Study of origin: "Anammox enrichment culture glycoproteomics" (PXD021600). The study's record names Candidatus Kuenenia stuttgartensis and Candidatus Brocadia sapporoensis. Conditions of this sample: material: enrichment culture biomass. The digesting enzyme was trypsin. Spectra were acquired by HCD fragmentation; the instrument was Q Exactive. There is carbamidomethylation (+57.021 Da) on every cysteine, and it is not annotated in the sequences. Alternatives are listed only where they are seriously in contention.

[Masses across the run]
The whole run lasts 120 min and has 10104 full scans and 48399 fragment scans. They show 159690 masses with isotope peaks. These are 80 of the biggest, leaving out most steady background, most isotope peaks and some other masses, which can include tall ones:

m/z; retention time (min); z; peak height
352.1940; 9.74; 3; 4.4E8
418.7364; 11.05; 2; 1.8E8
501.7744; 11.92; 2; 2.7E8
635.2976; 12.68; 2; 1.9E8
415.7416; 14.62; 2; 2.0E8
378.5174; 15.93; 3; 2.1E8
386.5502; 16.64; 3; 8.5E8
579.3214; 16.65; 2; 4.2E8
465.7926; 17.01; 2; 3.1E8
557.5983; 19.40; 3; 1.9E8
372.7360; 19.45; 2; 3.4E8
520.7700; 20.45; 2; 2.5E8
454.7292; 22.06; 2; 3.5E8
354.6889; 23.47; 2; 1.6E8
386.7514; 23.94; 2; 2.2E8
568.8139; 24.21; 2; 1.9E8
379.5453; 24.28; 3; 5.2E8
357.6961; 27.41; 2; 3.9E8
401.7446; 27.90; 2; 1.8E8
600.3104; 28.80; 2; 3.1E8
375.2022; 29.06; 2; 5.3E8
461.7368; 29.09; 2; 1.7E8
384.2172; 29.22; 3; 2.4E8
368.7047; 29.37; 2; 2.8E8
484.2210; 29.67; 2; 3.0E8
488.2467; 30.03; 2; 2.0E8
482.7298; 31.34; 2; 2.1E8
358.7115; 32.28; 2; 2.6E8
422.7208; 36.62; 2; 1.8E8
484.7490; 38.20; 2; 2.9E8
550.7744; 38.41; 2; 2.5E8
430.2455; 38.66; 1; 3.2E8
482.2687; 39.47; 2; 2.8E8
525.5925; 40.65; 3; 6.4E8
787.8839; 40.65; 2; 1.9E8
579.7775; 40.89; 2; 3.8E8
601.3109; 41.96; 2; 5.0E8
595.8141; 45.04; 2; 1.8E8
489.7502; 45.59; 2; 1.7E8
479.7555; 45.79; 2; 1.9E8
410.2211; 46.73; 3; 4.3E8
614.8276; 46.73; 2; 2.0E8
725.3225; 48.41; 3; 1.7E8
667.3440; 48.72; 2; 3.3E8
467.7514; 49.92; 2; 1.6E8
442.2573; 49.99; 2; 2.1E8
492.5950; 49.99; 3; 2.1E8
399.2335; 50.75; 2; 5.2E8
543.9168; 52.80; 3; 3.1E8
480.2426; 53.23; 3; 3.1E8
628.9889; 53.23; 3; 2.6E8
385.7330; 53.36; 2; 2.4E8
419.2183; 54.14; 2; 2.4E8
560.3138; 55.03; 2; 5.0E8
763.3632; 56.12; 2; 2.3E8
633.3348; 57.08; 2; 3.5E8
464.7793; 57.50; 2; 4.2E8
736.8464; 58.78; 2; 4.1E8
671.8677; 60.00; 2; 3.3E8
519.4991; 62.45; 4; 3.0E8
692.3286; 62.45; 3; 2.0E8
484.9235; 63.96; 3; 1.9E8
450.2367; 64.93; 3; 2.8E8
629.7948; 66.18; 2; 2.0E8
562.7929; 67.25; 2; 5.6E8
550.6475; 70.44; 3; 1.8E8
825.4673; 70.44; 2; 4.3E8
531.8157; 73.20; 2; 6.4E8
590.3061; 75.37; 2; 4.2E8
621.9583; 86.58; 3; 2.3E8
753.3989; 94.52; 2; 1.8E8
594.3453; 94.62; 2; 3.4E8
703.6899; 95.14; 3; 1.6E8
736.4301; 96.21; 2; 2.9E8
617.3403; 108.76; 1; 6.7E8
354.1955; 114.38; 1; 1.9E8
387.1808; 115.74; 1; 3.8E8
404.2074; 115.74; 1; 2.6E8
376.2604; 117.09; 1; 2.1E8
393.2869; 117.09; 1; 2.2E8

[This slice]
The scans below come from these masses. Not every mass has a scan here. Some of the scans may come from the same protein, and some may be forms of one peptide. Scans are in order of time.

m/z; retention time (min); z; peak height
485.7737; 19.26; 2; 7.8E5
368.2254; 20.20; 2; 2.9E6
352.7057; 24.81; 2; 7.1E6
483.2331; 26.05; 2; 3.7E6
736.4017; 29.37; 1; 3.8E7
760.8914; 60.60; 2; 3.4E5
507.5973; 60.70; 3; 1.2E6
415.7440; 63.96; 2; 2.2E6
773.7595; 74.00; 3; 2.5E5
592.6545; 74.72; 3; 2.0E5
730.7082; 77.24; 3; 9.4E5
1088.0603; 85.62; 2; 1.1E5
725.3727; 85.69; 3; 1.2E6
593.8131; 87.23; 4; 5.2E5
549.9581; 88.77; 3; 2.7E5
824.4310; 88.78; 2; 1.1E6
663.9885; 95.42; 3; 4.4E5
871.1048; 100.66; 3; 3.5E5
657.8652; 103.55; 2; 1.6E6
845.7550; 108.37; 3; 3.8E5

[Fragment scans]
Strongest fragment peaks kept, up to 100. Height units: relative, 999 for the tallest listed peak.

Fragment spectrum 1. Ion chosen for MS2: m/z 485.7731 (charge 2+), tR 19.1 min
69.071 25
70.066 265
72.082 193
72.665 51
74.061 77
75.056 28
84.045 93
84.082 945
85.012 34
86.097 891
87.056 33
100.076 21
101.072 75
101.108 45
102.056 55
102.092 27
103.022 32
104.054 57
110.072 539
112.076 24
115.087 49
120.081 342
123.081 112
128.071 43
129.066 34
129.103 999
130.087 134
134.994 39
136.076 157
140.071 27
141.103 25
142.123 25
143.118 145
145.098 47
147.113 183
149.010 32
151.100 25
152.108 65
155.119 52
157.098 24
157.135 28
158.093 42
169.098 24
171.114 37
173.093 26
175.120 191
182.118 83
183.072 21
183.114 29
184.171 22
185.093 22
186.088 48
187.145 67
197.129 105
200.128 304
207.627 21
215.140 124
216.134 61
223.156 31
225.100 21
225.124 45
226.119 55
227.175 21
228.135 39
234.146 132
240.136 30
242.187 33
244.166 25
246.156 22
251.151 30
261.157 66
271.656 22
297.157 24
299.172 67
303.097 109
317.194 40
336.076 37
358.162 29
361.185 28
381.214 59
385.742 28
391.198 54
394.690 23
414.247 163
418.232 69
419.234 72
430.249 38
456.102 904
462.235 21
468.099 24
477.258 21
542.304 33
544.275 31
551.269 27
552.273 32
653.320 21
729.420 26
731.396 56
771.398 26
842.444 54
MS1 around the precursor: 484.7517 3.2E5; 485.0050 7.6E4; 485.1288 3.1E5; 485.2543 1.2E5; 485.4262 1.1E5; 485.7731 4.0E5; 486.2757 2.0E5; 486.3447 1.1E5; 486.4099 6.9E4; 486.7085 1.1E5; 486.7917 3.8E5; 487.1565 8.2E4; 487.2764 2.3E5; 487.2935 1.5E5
Annotated peaks:
147.11  y1
234.15  y2
381.21  y3
544.28  y4
771.40  y6
842.44  y7
129.10  y1-H2O
130.09  y1-NH3
216.13  y2-H2O
183.11  b2-NH3
297.16  b3-NH3
101.11  a1
477.26  p-NH3++
299.17  int. ANL
391.20  int. NLY
462.24  int. ANLY
84.08  imm. K-NH3
86.10  imm. L/I
87.06  imm. N
120.08  imm. F
136.08  imm. Y
Rank 1: KANLYFSK (prob. 99%)
Protein: ATP synthase gamma chain (atpG, A0A6G7GQ44, Kuenenia stuttgartiensis)

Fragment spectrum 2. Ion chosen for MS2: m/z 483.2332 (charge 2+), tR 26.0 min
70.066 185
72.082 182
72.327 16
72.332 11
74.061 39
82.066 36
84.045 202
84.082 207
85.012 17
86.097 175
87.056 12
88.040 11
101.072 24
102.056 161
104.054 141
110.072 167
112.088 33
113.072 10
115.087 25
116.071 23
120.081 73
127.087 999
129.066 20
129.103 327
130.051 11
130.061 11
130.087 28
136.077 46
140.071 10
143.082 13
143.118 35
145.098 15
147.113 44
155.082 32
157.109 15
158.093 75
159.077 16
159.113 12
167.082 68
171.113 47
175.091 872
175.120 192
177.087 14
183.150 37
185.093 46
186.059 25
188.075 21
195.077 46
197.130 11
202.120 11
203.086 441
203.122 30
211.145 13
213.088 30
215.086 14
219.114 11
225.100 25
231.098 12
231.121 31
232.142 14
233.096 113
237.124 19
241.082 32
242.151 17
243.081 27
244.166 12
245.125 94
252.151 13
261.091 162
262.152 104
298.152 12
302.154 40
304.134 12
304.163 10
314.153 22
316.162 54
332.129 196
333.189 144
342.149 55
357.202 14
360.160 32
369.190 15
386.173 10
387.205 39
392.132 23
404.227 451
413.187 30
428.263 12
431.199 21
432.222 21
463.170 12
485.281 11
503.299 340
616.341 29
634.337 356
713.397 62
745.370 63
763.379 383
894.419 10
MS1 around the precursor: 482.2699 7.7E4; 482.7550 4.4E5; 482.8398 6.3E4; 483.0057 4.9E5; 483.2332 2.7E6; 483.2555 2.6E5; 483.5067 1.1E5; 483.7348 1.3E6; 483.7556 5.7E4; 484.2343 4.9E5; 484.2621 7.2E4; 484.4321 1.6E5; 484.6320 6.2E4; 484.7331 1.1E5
Annotated peaks:
175.12  y1
262.15  y2
333.19  y3
404.23  y4
503.30  y5
252.15  y5++
634.34  y6
763.38  y7
894.42  y8
203.09  b2
332.13  b3
463.17  b4
157.11  y1-H2O
158.09  y1-NH3
245.13  y2-NH3
316.16  y3-NH3
485.28  y5-H2O
745.37  y7-H2O
175.09  a2
304.13  a3
115.09  int. AA-CO
143.08  int. AA
143.12  int. VA-CO
159.08  int. AS
171.11  int. VA
233.10  int. ME-CO
242.15  int. VAA
243.08  int. ME-H2O
261.09  int. ME
302.15  int. MVA
342.15  int. EMV-H2O
360.16  int. EMV
392.13  int. MEM
431.20  int. EMVA
72.08  imm. V
84.05  imm. E-H2O
102.06  imm. E
104.05  imm. M
112.09  imm. R-NH3
Rank 1: AMEMVAASR (prob. 99%)
Protein: ATP synthase gamma chain (atpG, A0A6G7GQ44, Kuenenia stuttgartiensis)

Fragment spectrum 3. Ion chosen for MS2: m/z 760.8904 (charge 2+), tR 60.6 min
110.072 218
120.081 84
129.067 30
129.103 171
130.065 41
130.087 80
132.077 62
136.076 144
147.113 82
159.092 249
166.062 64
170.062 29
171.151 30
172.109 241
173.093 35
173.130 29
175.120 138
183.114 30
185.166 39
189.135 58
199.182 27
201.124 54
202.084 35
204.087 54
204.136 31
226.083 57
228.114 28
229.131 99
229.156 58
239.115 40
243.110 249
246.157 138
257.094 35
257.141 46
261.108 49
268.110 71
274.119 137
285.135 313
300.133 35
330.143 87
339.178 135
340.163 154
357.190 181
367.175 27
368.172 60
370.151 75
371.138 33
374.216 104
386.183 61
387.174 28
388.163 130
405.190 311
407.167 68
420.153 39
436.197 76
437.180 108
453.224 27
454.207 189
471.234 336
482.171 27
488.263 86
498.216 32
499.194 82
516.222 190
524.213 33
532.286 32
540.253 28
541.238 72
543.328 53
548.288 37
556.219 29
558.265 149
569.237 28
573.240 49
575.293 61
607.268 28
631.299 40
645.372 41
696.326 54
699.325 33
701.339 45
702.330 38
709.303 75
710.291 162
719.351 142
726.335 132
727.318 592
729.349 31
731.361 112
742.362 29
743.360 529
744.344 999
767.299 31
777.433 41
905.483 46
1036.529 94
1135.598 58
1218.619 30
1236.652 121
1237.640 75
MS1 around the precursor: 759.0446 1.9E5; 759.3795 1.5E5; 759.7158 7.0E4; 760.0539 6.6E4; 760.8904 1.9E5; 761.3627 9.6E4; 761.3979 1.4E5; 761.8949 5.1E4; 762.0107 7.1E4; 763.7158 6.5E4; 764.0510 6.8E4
Annotated peaks:
175.12  y1
543.33  y5
777.43  y7
905.48  y8
1036.53  y9
1135.60  y10
1236.65  y11
285.14  b2
386.18  b3
744.34  b6
1218.62  y11-H2O
368.17  b3-H2O
726.34  b6-H2O
727.32  b6-NH3
257.14  a2
110.07  imm. H
120.08  imm. F
Rank 1: FHTVMQSFPASIR (prob. 99%)
Protein: ATP synthase gamma chain (atpG, A0A6G7GQ44, Kuenenia stuttgartiensis)

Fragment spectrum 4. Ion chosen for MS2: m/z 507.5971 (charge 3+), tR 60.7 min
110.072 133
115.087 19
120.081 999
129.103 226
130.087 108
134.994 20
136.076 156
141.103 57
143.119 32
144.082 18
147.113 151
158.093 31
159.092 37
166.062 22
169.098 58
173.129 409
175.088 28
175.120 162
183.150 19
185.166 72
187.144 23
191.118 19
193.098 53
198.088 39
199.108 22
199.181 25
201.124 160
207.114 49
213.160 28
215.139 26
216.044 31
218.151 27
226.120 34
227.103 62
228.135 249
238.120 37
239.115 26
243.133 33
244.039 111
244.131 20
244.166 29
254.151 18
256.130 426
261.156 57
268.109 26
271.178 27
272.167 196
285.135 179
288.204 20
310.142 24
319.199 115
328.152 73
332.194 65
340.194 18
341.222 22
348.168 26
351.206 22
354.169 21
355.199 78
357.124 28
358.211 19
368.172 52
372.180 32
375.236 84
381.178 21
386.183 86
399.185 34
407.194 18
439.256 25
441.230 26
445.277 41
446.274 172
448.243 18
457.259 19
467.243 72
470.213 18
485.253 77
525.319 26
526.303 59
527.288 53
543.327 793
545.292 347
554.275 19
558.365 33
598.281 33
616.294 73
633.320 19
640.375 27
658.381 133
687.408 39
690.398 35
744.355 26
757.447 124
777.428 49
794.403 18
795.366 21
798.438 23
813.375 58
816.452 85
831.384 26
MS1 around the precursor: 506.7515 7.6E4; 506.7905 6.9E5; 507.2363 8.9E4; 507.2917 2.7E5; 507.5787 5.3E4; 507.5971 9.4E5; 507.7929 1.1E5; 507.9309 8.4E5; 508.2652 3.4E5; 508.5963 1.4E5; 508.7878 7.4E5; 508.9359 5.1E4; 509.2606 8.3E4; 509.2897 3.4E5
Same neutral mass as scan 3, at another charge and at about the same time. Recurring here: that scan's b2, b3, b6, y1, y5 and y7.
Annotated peaks:
175.12  y1
288.20  y2
375.24  y3
446.27  y4
543.33  y5
272.17  y5++
690.40  y6
777.43  y7
285.14  b2
386.18  b3
485.25  b4
243.13  b4++
616.29  b5
744.36  b6
831.38  b7
158.09  y1-NH3
271.18  y2-NH3
358.21  y3-NH3
525.32  y5-H2O
526.30  y5-NH3
368.17  b3-H2O
467.24  b4-H2O
598.28  b5-H2O
813.38  b7-H2O
407.19  b7-H2O++
457.26  a4
141.10  int. PA-CO
169.10  int. PA
173.13  int. TV-CO
201.12  int. TV
238.12  int. PAS-H2O
239.12  int. HT
256.13  int. PAS
110.07  imm. H
120.08  imm. F
Rank 1: FHTVMQSFPASIR (prob. 99%)
Protein: ATP synthase gamma chain (atpG, A0A6G7GQ44, Kuenenia stuttgartiensis)

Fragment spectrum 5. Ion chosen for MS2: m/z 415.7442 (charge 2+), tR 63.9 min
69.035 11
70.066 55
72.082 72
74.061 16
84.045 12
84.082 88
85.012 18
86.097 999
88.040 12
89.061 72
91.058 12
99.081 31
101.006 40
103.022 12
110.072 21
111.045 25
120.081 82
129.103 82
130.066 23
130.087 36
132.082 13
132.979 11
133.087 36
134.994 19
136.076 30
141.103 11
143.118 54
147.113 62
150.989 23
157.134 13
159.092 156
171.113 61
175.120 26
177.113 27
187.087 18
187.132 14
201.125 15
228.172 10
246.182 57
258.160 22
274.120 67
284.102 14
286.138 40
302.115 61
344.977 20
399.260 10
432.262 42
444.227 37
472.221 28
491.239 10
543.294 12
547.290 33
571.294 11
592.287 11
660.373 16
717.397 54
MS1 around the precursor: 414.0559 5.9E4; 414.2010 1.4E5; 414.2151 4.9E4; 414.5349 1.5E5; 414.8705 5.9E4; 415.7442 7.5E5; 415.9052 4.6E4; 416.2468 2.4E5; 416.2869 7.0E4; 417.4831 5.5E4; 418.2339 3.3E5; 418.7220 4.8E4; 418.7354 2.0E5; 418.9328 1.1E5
Annotated peaks:
147.11  y1
246.18  y2
432.26  y3
547.29  y4
660.37  y5
717.40  y6
171.11  b2
129.10  y1-H2O
130.09  y1-NH3
228.17  y2-H2O
143.12  a2
274.12  int. DW-CO
302.12  int. DW
472.22  int. GLDW
72.08  imm. V
84.08  imm. K-NH3
86.10  imm. L/I
88.04  imm. D
159.09  imm. W
Rank 1: LGLDWVK (prob. 99%)
Protein: ATP synthase gamma chain (atpG, A0A6G7GQ44, Kuenenia stuttgartiensis)

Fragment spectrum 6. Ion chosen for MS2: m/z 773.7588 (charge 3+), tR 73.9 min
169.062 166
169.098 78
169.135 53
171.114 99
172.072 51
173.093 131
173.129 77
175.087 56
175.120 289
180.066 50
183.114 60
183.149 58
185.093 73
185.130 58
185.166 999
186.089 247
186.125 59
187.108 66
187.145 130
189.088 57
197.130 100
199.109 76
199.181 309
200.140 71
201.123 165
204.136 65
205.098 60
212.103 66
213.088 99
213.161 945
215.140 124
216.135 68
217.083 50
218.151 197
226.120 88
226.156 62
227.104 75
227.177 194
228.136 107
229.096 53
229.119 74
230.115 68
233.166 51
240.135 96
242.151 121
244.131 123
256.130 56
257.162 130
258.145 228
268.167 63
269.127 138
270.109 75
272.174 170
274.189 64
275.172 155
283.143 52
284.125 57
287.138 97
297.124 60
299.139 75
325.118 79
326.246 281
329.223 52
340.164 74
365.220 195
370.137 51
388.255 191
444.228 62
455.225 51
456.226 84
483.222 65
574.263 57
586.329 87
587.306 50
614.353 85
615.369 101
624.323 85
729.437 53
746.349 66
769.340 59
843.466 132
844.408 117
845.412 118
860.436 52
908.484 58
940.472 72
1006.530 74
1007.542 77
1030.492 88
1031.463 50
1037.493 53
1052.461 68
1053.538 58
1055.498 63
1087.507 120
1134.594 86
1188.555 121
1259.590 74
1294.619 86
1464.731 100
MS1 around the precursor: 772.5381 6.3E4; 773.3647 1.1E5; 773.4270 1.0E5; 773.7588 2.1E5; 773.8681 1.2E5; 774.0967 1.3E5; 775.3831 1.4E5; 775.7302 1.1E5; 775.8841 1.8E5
Annotated peaks:
275.17  y2
388.26  y3
729.44  y6
365.22  y6++
843.47  y7
1006.53  y8
1134.59  y10
1294.62  y11
1464.73  y13
940.47  y17++
1053.54  y19++
213.16  b2
326.25  b3
257.16  y2-H2O
258.15  y2-NH3
845.41  y15-H2O++
185.17  a2
1007.54  y8 isotope
Rank 1: VILITADKGLCGAYNNNIIQK via the M+1 peak (prob. 99%)
Protein: ATP synthase gamma chain (atpG, A0A6G7GQ44, Kuenenia stuttgartiensis)

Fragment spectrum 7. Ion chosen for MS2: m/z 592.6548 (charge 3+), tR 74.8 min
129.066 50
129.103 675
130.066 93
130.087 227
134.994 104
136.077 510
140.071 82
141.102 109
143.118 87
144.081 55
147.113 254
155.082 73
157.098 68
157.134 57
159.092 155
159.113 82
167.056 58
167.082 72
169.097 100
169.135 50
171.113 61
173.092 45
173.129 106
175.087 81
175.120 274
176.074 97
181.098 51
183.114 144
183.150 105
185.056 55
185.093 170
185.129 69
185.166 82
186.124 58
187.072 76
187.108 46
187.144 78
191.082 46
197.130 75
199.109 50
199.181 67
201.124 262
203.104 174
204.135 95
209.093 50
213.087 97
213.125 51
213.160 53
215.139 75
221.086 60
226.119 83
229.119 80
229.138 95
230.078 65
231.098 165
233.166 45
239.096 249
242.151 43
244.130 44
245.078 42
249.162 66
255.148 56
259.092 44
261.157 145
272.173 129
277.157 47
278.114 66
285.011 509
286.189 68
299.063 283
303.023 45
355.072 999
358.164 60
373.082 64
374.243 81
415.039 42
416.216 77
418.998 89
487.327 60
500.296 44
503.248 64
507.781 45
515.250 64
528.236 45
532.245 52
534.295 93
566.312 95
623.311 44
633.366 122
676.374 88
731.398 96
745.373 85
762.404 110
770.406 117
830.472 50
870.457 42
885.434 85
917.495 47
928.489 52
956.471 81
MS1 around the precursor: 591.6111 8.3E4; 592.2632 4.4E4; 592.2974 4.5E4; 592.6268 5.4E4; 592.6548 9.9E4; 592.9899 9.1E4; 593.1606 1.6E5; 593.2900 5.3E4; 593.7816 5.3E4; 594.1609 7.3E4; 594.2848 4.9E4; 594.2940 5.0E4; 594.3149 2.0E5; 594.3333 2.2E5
Annotated peaks:
147.11  y1
261.16  y2
374.24  y3
487.33  y4
731.40  y6
830.47  y7
917.50  y8
507.78  y9++
534.30  b4
633.37  b5
762.40  b6
129.10  y1-H2O
130.09  y1-NH3
244.13  y2-NH3
928.49  b8-H2O
136.08  imm. Y
Rank 1: KEYIVEPSVEDILNK (prob. 99%)
Protein: ATP synthase gamma chain (atpG, A0A6G7GQ44, Kuenenia stuttgartiensis)

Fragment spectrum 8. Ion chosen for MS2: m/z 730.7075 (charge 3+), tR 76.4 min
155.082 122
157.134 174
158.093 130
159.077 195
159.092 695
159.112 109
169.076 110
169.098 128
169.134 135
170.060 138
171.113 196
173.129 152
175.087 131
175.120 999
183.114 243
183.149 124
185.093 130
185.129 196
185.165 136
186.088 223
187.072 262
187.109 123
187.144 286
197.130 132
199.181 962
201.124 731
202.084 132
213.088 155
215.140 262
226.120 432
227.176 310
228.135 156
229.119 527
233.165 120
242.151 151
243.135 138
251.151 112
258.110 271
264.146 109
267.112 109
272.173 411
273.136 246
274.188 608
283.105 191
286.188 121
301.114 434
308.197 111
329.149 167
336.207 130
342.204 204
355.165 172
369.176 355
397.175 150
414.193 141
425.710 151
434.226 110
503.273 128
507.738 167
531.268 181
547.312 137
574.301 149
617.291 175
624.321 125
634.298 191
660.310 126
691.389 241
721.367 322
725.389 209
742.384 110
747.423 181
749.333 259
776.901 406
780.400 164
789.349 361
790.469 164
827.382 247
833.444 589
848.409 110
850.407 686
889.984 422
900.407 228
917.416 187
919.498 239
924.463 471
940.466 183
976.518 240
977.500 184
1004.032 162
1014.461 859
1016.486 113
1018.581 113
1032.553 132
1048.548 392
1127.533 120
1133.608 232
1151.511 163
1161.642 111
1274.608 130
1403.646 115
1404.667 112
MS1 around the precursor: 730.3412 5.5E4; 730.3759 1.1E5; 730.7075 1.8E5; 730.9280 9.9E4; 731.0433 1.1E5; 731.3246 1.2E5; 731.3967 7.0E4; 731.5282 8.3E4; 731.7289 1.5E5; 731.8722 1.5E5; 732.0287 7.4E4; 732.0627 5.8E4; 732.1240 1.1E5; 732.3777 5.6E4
Annotated peaks:
175.12  y1
531.27  y4
660.31  y5
789.35  y6
917.42  y7
1014.46  y8
507.74  y8++
1127.53  y9
1274.61  y10
1403.65  y11
924.46  y15++
227.18  b2
342.20  b3
158.09  y1-NH3
199.18  a2
308.20  int. PPL
355.17  int. PQE
574.30  int. PPLHE
624.32  int. PLHEF
721.37  int. PPLHEF
Rank 1: LLDPPLHEFLPQEENNQR via the M+1 peak (prob. 90%)
Protein: Pyruvate, phosphate dikinase (ppsA, Q1Q177, Kuenenia stuttgartiensis)

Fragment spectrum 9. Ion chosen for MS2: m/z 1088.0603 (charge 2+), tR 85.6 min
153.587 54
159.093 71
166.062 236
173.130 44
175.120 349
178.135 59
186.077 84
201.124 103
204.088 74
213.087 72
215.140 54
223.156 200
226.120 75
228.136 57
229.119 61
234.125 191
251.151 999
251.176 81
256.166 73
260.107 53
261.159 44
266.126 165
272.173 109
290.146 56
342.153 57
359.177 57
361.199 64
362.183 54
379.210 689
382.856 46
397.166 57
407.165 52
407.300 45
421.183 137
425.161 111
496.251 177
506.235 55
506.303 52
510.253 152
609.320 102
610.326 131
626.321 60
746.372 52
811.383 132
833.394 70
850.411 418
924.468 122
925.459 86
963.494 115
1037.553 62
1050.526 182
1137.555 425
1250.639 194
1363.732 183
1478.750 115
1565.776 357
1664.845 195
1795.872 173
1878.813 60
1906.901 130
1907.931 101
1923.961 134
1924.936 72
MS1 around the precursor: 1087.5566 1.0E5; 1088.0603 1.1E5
Annotated peaks:
175.12  y1
496.25  y4
850.41  y7
963.49  y8
1050.53  y9
1137.56  y10
1250.64  y11
1363.73  y12
1478.75  y13
1565.78  y14
1664.85  y15
1795.87  y16
1923.96  y17
251.15  b2
379.21  b3
510.25  b4
609.32  b5
811.38  b7
924.47  b8
1037.55  b9
833.39  y7-NH3
1906.90  y17-NH3
361.20  b3-H2O
362.18  b3-NH3
223.16  a2
173.13  int. IS-CO
201.12  int. IS
226.12  int. PQ
229.12  int. DL
260.11  int. QM
266.13  int. HQ
359.18  int. QMV
397.17  int. HQM
610.33  b5 isotope
Rank 1: LHQMVSDLISSLPQESAYR via the M+1 peak (prob. 99%)
Protein: ATP synthase gamma chain (atpG, A0A6G7GQ44, Kuenenia stuttgartiensis)

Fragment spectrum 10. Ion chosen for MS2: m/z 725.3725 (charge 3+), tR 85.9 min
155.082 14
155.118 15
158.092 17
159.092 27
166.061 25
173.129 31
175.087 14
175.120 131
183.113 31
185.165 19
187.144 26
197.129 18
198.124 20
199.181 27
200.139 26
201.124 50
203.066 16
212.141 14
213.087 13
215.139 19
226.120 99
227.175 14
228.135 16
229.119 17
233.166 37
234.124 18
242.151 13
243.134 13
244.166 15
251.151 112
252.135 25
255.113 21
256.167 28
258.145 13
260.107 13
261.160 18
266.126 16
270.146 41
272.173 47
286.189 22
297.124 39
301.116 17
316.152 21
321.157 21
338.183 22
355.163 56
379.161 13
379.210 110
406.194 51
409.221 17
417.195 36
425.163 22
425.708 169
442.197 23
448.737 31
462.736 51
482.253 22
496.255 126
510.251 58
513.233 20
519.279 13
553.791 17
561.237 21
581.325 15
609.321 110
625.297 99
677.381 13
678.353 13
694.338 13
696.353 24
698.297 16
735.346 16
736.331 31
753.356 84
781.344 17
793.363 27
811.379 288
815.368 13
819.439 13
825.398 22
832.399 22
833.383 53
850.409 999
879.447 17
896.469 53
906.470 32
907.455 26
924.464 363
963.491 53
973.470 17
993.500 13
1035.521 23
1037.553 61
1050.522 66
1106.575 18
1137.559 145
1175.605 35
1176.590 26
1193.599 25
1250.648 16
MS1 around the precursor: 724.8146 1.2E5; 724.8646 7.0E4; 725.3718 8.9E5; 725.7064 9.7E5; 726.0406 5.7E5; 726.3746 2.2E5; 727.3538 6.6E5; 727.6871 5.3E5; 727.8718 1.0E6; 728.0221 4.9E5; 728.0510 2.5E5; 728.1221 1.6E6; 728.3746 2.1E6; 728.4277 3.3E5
Annotated peaks:
175.12  y1
338.18  y2
409.22  y3
496.26  y4
625.30  y5
753.36  y6
850.41  y7
425.71  y7++
963.49  y8
482.25  y8++
1050.52  y9
1137.56  y10
1250.65  y11
251.15  b2
379.21  b3
510.25  b4
609.32  b5
696.35  b6
811.38  b7
406.19  b7++
924.46  b8
462.74  b8++
1037.55  b9
519.28  b9++
158.09  y1-NH3
321.16  y2-NH3
735.35  y6-H2O
736.33  y6-NH3
832.40  y7-H2O
833.38  y7-NH3
417.20  y7-NH3++
793.36  b7-H2O
1106.58  b10-H2O
553.79  b10-H2O++
1193.60  b11-H2O
581.33  a5
896.47  a8
173.13  int. IS-CO
183.11  int. IS-H2O
198.12  int. PQ-CO
199.18  int. LI-CO
201.12  int. IS
203.07  int. SD
226.12  int. PQ
227.18  int. LI
229.12  int. DL
260.11  int. QM
266.13  int. HQ
316.15  int. SDL
355.16  int. PQE
442.20  int. PQES
513.23  int. PQESA
Rank 1: LHQMVSDLISSLPQESAYR (prob. 99%)
Protein: ATP synthase gamma chain (atpG, A0A6G7GQ44, Kuenenia stuttgartiensis)

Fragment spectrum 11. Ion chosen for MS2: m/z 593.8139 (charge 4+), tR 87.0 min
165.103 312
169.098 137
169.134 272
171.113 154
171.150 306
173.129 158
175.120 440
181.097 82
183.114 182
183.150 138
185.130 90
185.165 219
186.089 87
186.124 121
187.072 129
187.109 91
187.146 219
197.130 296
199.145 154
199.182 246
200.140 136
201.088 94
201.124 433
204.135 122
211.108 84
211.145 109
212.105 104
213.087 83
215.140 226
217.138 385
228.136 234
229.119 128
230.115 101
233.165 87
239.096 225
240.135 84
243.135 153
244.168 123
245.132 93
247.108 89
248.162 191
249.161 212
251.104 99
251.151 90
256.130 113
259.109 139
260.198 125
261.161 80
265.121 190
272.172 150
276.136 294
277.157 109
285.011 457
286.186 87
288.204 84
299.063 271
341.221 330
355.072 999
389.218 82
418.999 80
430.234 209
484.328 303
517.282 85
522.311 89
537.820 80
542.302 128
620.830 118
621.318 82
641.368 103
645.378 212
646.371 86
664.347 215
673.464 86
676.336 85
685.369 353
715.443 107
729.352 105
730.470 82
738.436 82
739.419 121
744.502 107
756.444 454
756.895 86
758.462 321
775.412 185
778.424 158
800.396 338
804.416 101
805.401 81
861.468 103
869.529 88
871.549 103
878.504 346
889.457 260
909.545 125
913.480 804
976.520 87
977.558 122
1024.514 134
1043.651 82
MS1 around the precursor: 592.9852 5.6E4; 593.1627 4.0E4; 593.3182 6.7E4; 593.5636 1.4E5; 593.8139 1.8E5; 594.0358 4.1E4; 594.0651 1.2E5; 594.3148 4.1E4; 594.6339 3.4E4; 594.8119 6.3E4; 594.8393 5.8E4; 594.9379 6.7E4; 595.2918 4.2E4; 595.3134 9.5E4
Annotated peaks:
248.16  y2
542.30  y4
641.37  y5
778.42  y6
620.83  y10++
775.41  b6
889.46  b7
676.34  b11++
199.18  a2
Rank 1: LIRDYNNLEYGELHVFFTK via the M+1 peak (prob. 80%)
Protein: ATP synthase gamma chain (atpG, A0A6G7GQ44, Kuenenia stuttgartiensis), if the peptide is right

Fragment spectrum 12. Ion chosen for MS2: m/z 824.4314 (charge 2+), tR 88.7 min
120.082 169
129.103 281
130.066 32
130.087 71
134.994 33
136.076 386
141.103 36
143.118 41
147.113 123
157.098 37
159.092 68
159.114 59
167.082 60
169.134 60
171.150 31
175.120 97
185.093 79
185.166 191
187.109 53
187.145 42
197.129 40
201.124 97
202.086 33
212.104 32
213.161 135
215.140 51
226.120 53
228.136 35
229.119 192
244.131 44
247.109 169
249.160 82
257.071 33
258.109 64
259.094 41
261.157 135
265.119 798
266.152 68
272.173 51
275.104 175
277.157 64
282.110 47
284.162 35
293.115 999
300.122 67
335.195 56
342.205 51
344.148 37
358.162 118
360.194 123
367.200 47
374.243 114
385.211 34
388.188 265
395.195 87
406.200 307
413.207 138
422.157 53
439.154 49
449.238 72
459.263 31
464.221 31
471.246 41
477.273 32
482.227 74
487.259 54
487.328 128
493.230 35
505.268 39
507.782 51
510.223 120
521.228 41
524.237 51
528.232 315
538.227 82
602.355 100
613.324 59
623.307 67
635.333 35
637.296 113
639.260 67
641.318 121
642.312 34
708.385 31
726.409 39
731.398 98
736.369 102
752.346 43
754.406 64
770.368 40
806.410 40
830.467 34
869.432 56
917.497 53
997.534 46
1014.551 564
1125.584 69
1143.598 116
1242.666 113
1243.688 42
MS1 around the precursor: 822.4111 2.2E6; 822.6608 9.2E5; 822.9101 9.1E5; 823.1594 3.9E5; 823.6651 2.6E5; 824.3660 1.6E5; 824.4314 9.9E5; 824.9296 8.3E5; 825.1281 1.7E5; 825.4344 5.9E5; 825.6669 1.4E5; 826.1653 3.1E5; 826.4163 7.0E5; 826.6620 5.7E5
Compared with scan 7, the neutral mass is about 128.09 Da lighter. The peaks in common include scan 7's y1, y2, y3, y4, y6, y7, y8 and y9++. Moved by the same mass: scan 7's b4 to 406.20 (b3 here), b5 to 505.27 (b4 here).
Annotated peaks:
147.11  y1
261.16  y2
374.24  y3
487.33  y4
602.36  y5
731.40  y6
830.47  y7
917.50  y8
1014.55  y9
507.78  y9++
1143.60  y10
1242.67  y11
293.12  b2
406.20  b3
505.27  b4
129.10  y1-H2O
130.09  y1-NH3
244.13  y2-NH3
997.53  y9-NH3
1125.58  y10-H2O
613.32  y11-NH3++
275.10  b2-H2O
388.19  b3-H2O
487.26  b4-H2O
265.12  a2
477.27  a4
157.10  int. PS-CO
159.11  int. SV-CO
167.08  int. PS-H2O
185.09  int. PS
185.17  int. IV-CO
187.11  int. SV
201.12  int. VE-CO
213.16  int. IV
228.14  int. LN
229.12  int. VE
249.16  int. YI-CO
266.15  int. PSV-H2O
277.16  int. YI
284.16  int. PSV
342.21  int. IVE
344.15  int. VED
358.16  int. EDI
413.21  int. VEPS
471.25  int. EDIL
528.23  int. PSVED
641.32  int. PSVEDI
136.08  imm. Y
Rank 1: EYIVEPSVEDILNK (prob. 99%)
Protein: ATP synthase gamma chain (atpG, A0A6G7GQ44, Kuenenia stuttgartiensis)

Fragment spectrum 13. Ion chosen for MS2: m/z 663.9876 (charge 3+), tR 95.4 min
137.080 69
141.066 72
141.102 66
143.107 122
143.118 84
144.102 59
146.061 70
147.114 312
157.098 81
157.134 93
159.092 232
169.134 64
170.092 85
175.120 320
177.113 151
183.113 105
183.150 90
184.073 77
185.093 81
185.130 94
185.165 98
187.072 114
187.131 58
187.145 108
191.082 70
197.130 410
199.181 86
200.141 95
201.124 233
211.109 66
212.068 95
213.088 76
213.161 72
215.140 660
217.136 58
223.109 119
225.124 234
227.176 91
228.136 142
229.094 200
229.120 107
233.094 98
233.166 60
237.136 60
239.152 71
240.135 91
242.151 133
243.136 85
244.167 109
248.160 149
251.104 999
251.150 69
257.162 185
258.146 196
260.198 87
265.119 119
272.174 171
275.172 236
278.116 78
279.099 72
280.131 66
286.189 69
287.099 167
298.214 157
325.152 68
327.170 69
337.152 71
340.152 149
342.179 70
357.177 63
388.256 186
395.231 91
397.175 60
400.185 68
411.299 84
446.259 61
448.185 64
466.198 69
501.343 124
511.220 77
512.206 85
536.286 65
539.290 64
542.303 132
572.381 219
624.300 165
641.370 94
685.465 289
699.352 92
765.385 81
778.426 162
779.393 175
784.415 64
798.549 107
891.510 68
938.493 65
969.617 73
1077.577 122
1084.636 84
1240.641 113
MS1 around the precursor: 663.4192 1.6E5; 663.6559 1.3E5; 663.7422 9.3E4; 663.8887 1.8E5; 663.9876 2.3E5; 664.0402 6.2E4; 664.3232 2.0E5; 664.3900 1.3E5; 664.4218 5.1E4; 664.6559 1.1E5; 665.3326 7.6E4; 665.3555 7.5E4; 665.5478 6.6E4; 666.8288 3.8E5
Annotated peaks:
147.11  y1
248.16  y2
395.23  y3
542.30  y4
641.37  y5
778.43  y6
891.51  y7
446.26  y7++
1077.58  y9
539.29  y9++
1240.64  y10
279.10  b2
251.10  a2
Rank 1: DYNNLEYGELHVFFTK via the M+1 peak (prob. 90%)
Protein: ATP synthase gamma chain (atpG, A0A6G7GQ44, Kuenenia stuttgartiensis)

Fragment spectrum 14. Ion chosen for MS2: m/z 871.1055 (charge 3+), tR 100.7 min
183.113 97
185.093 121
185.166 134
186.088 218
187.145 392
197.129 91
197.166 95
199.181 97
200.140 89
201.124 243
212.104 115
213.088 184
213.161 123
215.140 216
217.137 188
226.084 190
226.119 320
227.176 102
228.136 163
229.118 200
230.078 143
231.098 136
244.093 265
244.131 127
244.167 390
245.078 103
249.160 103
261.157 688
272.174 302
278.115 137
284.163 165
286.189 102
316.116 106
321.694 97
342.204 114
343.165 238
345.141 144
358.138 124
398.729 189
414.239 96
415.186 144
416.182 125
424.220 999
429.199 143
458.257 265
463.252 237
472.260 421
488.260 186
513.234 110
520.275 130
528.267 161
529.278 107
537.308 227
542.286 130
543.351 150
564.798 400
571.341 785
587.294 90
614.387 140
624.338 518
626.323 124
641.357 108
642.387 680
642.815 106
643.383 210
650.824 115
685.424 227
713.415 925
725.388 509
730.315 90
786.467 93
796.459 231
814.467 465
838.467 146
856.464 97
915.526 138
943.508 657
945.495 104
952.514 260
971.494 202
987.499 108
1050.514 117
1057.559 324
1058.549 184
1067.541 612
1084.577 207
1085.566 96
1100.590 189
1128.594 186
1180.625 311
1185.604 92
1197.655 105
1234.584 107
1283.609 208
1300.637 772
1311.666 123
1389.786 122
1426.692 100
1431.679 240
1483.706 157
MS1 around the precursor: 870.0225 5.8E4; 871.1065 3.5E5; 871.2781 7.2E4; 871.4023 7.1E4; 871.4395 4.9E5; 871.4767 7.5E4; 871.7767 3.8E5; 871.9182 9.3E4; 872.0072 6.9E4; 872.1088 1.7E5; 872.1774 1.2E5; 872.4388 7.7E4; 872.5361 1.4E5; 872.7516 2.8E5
Annotated peaks:
261.16  y2
424.22  y3
537.31  y4
624.34  y5
725.39  y6
838.47  y7
952.51  y8
1067.54  y9
1180.63  y10
1311.67  y11
1426.69  y12
1483.71  y13
458.26  b4
571.34  b5
321.69  b6++
713.42  b7
814.47  b8
943.51  b9
472.26  b9++
1057.56  b10
529.28  b10++
1128.59  b11
564.80  b11++
1185.60  b12
1300.64  b13
650.82  b13++
1431.68  b14
244.13  y2-NH3
520.28  y4-NH3
1050.51  y9-NH3
796.46  b8-H2O
398.73  b8-H2O++
463.25  b9-H2O++
1283.61  b13-NH3
685.42  a7
786.47  a8
1100.59  a11
183.11  int. SI-H2O
186.09  int. NA
187.15  int. LT-CO
197.13  int. LT-H2O
200.14  int. NL-CO
201.12  int. SI
213.09  int. TE-H2O
215.14  int. LT
226.08  int. EN-H2O
228.14  int. NL
229.12  int. ID
230.08  int. DN
231.10  int. TE
244.09  int. EN
278.12  int. YN
343.17  int. IDN
345.14  int. TEN
358.14  int. NAGD
416.18  int. ATEN
Rank 1: RVAMIAATENAGDMIDNLTSIYNK (prob. 99%)
Protein: ATP synthase gamma chain (atpG, A0A6G7GQ44, Kuenenia stuttgartiensis)

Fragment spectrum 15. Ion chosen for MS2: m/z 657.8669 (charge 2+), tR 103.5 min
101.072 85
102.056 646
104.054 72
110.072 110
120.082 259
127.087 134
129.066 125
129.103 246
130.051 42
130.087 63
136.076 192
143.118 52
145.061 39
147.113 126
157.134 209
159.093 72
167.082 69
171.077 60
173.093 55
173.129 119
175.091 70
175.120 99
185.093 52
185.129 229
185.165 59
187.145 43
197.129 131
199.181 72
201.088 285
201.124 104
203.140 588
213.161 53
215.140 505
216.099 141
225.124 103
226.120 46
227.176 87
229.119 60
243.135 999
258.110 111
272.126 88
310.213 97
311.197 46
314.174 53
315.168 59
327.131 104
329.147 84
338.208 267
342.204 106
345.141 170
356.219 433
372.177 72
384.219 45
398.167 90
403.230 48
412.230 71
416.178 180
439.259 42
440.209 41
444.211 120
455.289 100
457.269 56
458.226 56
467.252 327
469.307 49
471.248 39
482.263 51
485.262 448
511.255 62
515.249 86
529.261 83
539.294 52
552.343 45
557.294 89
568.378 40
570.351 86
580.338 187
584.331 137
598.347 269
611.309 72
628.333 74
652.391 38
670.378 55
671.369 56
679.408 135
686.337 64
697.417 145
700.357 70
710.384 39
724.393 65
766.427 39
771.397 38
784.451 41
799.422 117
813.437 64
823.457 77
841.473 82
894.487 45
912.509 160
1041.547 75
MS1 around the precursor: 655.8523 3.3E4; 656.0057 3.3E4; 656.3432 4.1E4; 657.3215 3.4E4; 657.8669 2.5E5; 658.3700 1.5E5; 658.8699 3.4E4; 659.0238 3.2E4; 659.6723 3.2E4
Annotated peaks:
203.14  y2
243.14  b2
356.22  b3
485.26  b4
598.35  b5
697.42  b6
784.45  b7
841.47  b8
912.51  b9
1041.55  b10
185.13  y2-H2O
225.12  b2-H2O
338.21  b3-H2O
467.25  b4-H2O
580.34  b5-H2O
679.41  b6-H2O
823.46  b8-H2O
102.06  a1
215.14  a2
457.27  a4
570.35  a5
101.07  int. GA-CO
129.07  int. GA
145.06  int. SG
173.09  int. AE-CO
185.17  int. IV-CO
199.18  int. LL-CO
201.09  int. AE
213.16  int. IV
216.10  int. SGA
227.18  int. LL
258.11  int. GAE
272.13  int. AEA
314.17  int. EAL
315.17  int. VSGA
329.15  int. GAEA
342.20  int. EIV
345.14  int. SGAE
455.29  int. LEIV
469.31  int. LLEI
Rank 1: ELLEIVSGAEALA (prob. 99%)
Protein: ATP synthase gamma chain (atpG, A0A6G7GQ44, Kuenenia stuttgartiensis)

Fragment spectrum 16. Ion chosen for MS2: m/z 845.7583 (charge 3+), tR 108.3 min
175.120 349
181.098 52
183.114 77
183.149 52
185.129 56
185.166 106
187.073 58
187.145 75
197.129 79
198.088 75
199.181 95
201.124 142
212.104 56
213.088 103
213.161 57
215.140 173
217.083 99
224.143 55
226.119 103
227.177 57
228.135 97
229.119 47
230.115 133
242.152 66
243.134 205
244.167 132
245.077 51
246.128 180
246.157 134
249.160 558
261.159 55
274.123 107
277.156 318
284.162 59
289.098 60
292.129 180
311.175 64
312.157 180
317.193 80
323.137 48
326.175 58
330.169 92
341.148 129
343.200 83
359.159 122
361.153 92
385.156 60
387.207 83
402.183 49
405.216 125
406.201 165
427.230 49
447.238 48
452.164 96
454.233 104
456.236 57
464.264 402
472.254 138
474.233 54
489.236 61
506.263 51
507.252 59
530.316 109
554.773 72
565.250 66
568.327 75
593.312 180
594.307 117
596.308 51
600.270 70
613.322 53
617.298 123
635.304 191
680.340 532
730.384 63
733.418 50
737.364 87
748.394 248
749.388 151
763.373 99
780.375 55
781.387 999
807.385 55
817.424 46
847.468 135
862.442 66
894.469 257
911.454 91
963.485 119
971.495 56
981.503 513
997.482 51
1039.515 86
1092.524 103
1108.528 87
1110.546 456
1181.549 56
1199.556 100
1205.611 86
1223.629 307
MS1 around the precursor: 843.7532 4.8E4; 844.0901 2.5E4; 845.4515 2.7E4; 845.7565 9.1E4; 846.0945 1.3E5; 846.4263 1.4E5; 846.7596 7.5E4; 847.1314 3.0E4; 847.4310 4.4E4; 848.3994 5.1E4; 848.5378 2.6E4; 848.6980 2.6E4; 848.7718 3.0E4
Annotated peaks:
175.12  y1
246.16  y2
317.19  y3
464.26  y4
593.31  y5
680.34  y6
781.39  y7
894.47  y8
981.50  y9
1110.55  y10
1223.63  y11
277.16  b2
406.20  b3
507.25  b4
635.30  b5
748.39  b6
911.45  b7
1039.52  b8
1199.56  b9
447.24  y4-NH3
763.37  y7-H2O
963.49  y9-H2O
1092.52  y10-H2O
1205.61  y11-H2O
489.24  b4-H2O
617.30  b5-H2O
730.38  b6-H2O
1181.55  b9-H2O
249.16  a2
183.11  int. SL-H2O
187.15  int. LT-CO
197.13  int. LT-H2O
199.18  int. IL-CO
201.12  int. SL
212.10  int. TQ-H2O
215.14  int. LT
217.08  int. ES
227.18  int. IL
230.12  int. TQ
242.15  int. QI
243.13  int. IE
246.13  int. CI-CO
274.12  int. CI
289.10  int. QC
292.13  int. YQ
312.16  int. LES-H2O
330.17  int. LES
341.15  int. ETQ-H2O
343.20  int. TQI
359.16  int. ETQ
387.21  int. CIL
402.18  int. QCI
405.22  int. QIY
452.16  int. YQC
506.26  int. TQIY
565.25  int. IYQC
Rank 1: YIETQIYQCILESLTSEFAAR (prob. 99%)
Protein: ATP synthase gamma chain (atpG, A0A6G7GQ44, Kuenenia stuttgartiensis)

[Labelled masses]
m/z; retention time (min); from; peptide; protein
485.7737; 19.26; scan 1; KANLYFSK; atpG
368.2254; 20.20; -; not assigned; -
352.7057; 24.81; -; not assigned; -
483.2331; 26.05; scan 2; AMEMVAASR; atpG
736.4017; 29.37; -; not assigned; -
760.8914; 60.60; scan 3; FHTVMQSFPASIR; atpG
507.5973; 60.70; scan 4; FHTVMQSFPASIR; atpG
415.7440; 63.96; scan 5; LGLDWVK; atpG
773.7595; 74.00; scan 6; VILITADKGLCGAYNNNIIQK via the M+1 peak; atpG
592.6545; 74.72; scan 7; KEYIVEPSVEDILNK; atpG
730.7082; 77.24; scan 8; LLDPPLHEFLPQEENNQR via the M+1 peak; ppsA
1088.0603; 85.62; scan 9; LHQMVSDLISSLPQESAYR via the M+1 peak; atpG
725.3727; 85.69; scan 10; LHQMVSDLISSLPQESAYR; atpG
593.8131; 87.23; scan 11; LIRDYNNLEYGELHVFFTK via the M+1 peak (uncertain); atpG, if the peptide is right
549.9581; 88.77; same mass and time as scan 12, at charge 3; EYIVEPSVEDILNK; atpG
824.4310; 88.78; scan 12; EYIVEPSVEDILNK; atpG
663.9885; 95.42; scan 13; DYNNLEYGELHVFFTK via the M+1 peak; atpG
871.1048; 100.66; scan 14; RVAMIAATENAGDMIDNLTSIYNK; atpG
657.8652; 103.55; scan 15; ELLEIVSGAEALA; atpG
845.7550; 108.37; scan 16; YIETQIYQCILESLTSEFAAR; atpG

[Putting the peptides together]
- Scans 1, 2, 3, 4, 5, 6, 7, 9, 10, 12, 13, 14, 15 and 16: 12 peptides of ATP synthase gamma chain (atpG, A0A6G7GQ44, Kuenenia stuttgartiensis). These scans cover residues 23-31, 49-67, 81-101, 121-128, 146-152, 161-189, 206-220, 225-269 and 278-290 of its 290 residues. Scan 11 may belong here too.